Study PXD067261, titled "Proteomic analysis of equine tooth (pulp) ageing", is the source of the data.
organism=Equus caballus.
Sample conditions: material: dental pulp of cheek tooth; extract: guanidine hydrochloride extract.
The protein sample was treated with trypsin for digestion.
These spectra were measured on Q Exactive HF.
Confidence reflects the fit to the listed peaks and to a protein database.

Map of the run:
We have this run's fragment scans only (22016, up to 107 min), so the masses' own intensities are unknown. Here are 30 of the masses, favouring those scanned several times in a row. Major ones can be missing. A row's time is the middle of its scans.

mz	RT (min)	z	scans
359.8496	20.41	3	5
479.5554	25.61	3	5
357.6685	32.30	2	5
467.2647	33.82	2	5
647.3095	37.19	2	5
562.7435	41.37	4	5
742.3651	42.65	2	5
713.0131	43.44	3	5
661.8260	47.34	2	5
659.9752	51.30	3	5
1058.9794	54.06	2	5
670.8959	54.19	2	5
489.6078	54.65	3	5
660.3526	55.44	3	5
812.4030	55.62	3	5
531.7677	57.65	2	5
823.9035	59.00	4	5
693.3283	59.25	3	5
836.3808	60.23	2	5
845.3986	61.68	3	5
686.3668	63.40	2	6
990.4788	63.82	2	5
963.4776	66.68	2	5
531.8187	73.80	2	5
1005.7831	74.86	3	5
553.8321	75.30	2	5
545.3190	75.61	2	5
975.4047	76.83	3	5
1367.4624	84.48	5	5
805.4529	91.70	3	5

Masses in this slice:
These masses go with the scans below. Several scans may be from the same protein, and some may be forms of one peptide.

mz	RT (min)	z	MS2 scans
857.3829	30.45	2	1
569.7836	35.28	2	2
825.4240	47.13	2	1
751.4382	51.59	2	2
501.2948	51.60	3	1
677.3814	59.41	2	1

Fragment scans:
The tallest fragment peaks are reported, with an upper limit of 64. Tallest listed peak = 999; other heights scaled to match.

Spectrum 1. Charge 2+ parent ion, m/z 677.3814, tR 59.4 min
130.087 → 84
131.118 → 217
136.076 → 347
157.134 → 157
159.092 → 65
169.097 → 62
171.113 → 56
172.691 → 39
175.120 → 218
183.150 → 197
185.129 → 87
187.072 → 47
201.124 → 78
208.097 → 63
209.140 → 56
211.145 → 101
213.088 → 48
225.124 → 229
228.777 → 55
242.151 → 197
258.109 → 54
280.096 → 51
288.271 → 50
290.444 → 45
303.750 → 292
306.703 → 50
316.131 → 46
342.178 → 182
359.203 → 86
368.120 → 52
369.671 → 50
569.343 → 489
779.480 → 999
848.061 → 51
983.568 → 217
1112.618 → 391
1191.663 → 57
What it could be:
1. LQEGFPLPLPSR: almost certain, 99%
Source protein: Bactericidal permeability-increasing protein (BPI, A0A3Q2KYS2)
What each peak is:
| m/z | ion |
|---|---|
| 779.480 | y7 |
| 569.343 | y5 |
| 1112.618 | y10 |
| 225.124 | b2-NH3 |
| 175.120 | y1 |
| 983.568 | y9 |
| 242.151 | b2 |
| 183.150 | int. PL-CO |
| 342.178 | y3-NH3 |
| 211.145 | int. PL |
| 359.203 | y3 |
| 258.109 | int. QE |
| 187.072 | int. EG |

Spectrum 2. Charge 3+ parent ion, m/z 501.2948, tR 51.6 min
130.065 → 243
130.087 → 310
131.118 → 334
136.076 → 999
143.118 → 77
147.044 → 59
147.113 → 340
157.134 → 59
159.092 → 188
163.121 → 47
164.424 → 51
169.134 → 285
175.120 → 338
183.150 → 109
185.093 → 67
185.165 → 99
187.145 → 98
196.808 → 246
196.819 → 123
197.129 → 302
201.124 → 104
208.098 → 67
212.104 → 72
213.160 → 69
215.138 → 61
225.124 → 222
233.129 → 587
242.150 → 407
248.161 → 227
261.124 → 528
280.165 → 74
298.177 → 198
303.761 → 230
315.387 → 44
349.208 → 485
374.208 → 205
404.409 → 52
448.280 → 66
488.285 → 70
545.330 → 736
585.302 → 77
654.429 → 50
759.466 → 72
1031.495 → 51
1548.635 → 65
What it could be:
1. LQPYLQTLPVTTK: almost certain, 99%
Source protein: Bactericidal permeability-increasing protein (BPI, A0A3Q2KYS2)
What each peak is:
| m/z | ion |
|---|---|
| 136.076 | immonium Y |
| 545.330 | y5 |
| 233.129 | int. PY-CO |
| 261.124 | int. PY |
| 349.208 | y3 |
| 242.150 | b2 |
| 147.113 | y1 |
| 130.087 | y1-NH3 |
| 197.129 | int. PV |
| 169.134 | int. PV-CO |
| 248.161 | y2 |
| 225.124 | b2-NH3 |
| 374.208 | int. PYL |
| 298.177 | int. PVT |
| 201.124 | int. VT |
| 187.145 | int. TL-CO |
| 280.165 | int. PVT-H2O |
| 759.466 | y7 |
| 448.280 | y4 |
| 215.138 | int. TL |

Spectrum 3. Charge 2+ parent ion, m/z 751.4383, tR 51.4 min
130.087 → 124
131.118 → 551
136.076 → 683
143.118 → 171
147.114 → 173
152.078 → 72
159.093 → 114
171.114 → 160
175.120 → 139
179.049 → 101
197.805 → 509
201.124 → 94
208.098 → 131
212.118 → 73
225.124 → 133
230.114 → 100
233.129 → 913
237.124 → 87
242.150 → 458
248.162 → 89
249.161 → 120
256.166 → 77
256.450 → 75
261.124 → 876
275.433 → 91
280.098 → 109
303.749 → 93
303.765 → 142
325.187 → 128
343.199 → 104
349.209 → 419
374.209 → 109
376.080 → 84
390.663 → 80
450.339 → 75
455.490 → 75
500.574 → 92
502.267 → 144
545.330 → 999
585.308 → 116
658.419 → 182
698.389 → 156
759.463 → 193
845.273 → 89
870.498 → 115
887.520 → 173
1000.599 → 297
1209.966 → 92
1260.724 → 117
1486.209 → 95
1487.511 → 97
The same neutral mass as scan 2, in a different charge state and at about the same time. The peaks in common include that scan's b2, y1, y2, y3, y5 and y7.
What it could be:
1. LQPYLQTLPVTTK: almost certain, 99%
Source protein: Bactericidal permeability-increasing protein (BPI, A0A3Q2KYS2)
What each peak is:
| m/z | ion |
|---|---|
| 545.330 | y5 |
| 233.129 | int. PY-CO |
| 261.124 | int. PY |
| 136.076 | immonium Y |
| 242.150 | b2 |
| 349.209 | y3 |
| 1000.599 | y9 |
| 759.463 | y7 |
| 658.419 | y6 |
| 887.520 | y8 |
| 147.114 | y1 |
| 502.267 | b4 |
| 225.124 | b2-NH3 |
| 325.187 | int. LQT-H2O |
| 130.087 | y1-NH3 |
| 1260.724 | y11 |
| 870.498 | y8-NH3 |
| 374.209 | int. PYL |
| 343.199 | int. LQT |
| 230.114 | int. QT |
| 201.124 | int. VT |
| 248.162 | y2 |

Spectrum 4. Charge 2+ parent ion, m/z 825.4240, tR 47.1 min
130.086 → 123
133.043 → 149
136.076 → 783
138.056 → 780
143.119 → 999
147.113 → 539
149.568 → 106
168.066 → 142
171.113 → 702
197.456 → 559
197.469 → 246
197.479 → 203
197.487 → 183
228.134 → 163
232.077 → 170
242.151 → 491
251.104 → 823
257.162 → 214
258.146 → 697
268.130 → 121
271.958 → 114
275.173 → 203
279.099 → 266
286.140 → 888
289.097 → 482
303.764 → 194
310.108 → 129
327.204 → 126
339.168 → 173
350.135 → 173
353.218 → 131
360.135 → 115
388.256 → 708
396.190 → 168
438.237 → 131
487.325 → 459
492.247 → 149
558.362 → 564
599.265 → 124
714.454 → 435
What it could be:
1. GLDYAC[+57.0215]QQGVAVLQK: almost certain, 99%
Source protein: Bactericidal permeability-increasing protein (BPI, A0A3Q2KYS2)
What each peak is:
| m/z | ion |
|---|---|
| 143.119 | a2 |
| 286.140 | b3 |
| 251.104 | int. DY-CO |
| 136.076 | immonium Y |
| 388.256 | y3 |
| 171.113 | b2 |
| 258.146 | a3 |
| 558.362 | y5 |
| 147.113 | y1 |
| 242.151 | int. LQ |
| 289.097 | int. C[+57.0215]Q |
| 487.325 | y4 |
| 714.454 | y7 |
| 279.099 | int. DY |
| 257.162 | y2-H2O |
| 275.173 | y2 |
| 350.135 | int. DYA |
| 232.077 | int. AC[+57.0215] |
| 228.134 | int. GVA |
| 133.043 | immonium C(cam) |
| 327.204 | int. GVAV |
| 130.086 | y1-NH3 |
| 268.130 | b3-H2O |
| 360.135 | int. AC[+57.0215]Q |

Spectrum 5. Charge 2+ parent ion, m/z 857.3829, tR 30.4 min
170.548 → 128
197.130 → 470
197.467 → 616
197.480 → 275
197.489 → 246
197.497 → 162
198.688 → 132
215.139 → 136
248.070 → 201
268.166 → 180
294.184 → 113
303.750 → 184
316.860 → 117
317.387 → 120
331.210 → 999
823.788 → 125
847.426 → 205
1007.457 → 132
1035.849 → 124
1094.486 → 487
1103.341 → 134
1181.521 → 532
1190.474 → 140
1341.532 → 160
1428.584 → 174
What it could be:
1. LTASC[+57.0215]SSC[+57.0215]SSNIDGVR: almost certain, 99%
Source protein: Bactericidal permeability-increasing protein (BPI, A0A3Q2KYS2)
What each peak is:
| m/z | ion |
|---|---|
| 331.210 | y3 |
| 1181.521 | y11 |
| 1094.486 | y10 |
| 197.130 | b2-H2O |
| 847.426 | y8 |
| 248.070 | int. SC[+57.0215] |
| 268.166 | b3-H2O |
| 1428.584 | y13 |
| 215.139 | b2 |
| 1007.457 | y9 |

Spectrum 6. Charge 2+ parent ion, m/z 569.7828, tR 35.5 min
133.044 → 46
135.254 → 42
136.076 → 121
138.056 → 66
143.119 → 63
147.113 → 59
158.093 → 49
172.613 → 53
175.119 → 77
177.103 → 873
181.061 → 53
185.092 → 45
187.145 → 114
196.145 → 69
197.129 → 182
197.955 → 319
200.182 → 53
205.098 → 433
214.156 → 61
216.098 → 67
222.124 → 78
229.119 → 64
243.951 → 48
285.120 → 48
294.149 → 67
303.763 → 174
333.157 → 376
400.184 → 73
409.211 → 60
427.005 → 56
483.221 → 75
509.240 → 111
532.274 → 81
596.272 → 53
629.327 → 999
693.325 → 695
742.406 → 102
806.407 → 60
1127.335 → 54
What it could be:
1. GFQLPSSQM[+15.9949]K: almost certain, 99%
Source protein: Bactericidal permeability-increasing protein (BPI, A0A3Q2KYS2)
What each peak is:
| m/z | ion |
|---|---|
| 629.327 | y6-CH4SO |
| 177.103 | a2 |
| 693.325 | y6 |
| 205.098 | b2 |
| 333.157 | b3 |
| 509.240 | y4 |
| 742.406 | y7-CH4SO |
| 532.274 | y5-CH4SO |
| 400.184 | int. PSSQ |
| 294.149 | y2 |
| 216.098 | int. SQ |
| 806.407 | y7 |
| 147.113 | y1 |
| 596.272 | y5 |
| 185.092 | int. PS |

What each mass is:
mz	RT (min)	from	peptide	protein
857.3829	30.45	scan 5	LTASC[+57.0215]SSC[+57.0215]SSNIDGVR	BPI
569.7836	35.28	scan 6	GFQLPSSQM[+15.9949]K	BPI
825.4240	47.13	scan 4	GLDYAC[+57.0215]QQGVAVLQK	BPI
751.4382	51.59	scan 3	LQPYLQTLPVTTK	BPI
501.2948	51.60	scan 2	LQPYLQTLPVTTK	BPI
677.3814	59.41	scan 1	LQEGFPLPLPSR	BPI

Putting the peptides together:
- Scans 1, 2, 3, 4, 5 and 6: 5 peptides of Bactericidal permeability-increasing protein (BPI, A0A3Q2KYS2). These scans cover residues 40-54, 87-96, 155-170, 213-225 and 448-459 of its 483 residues.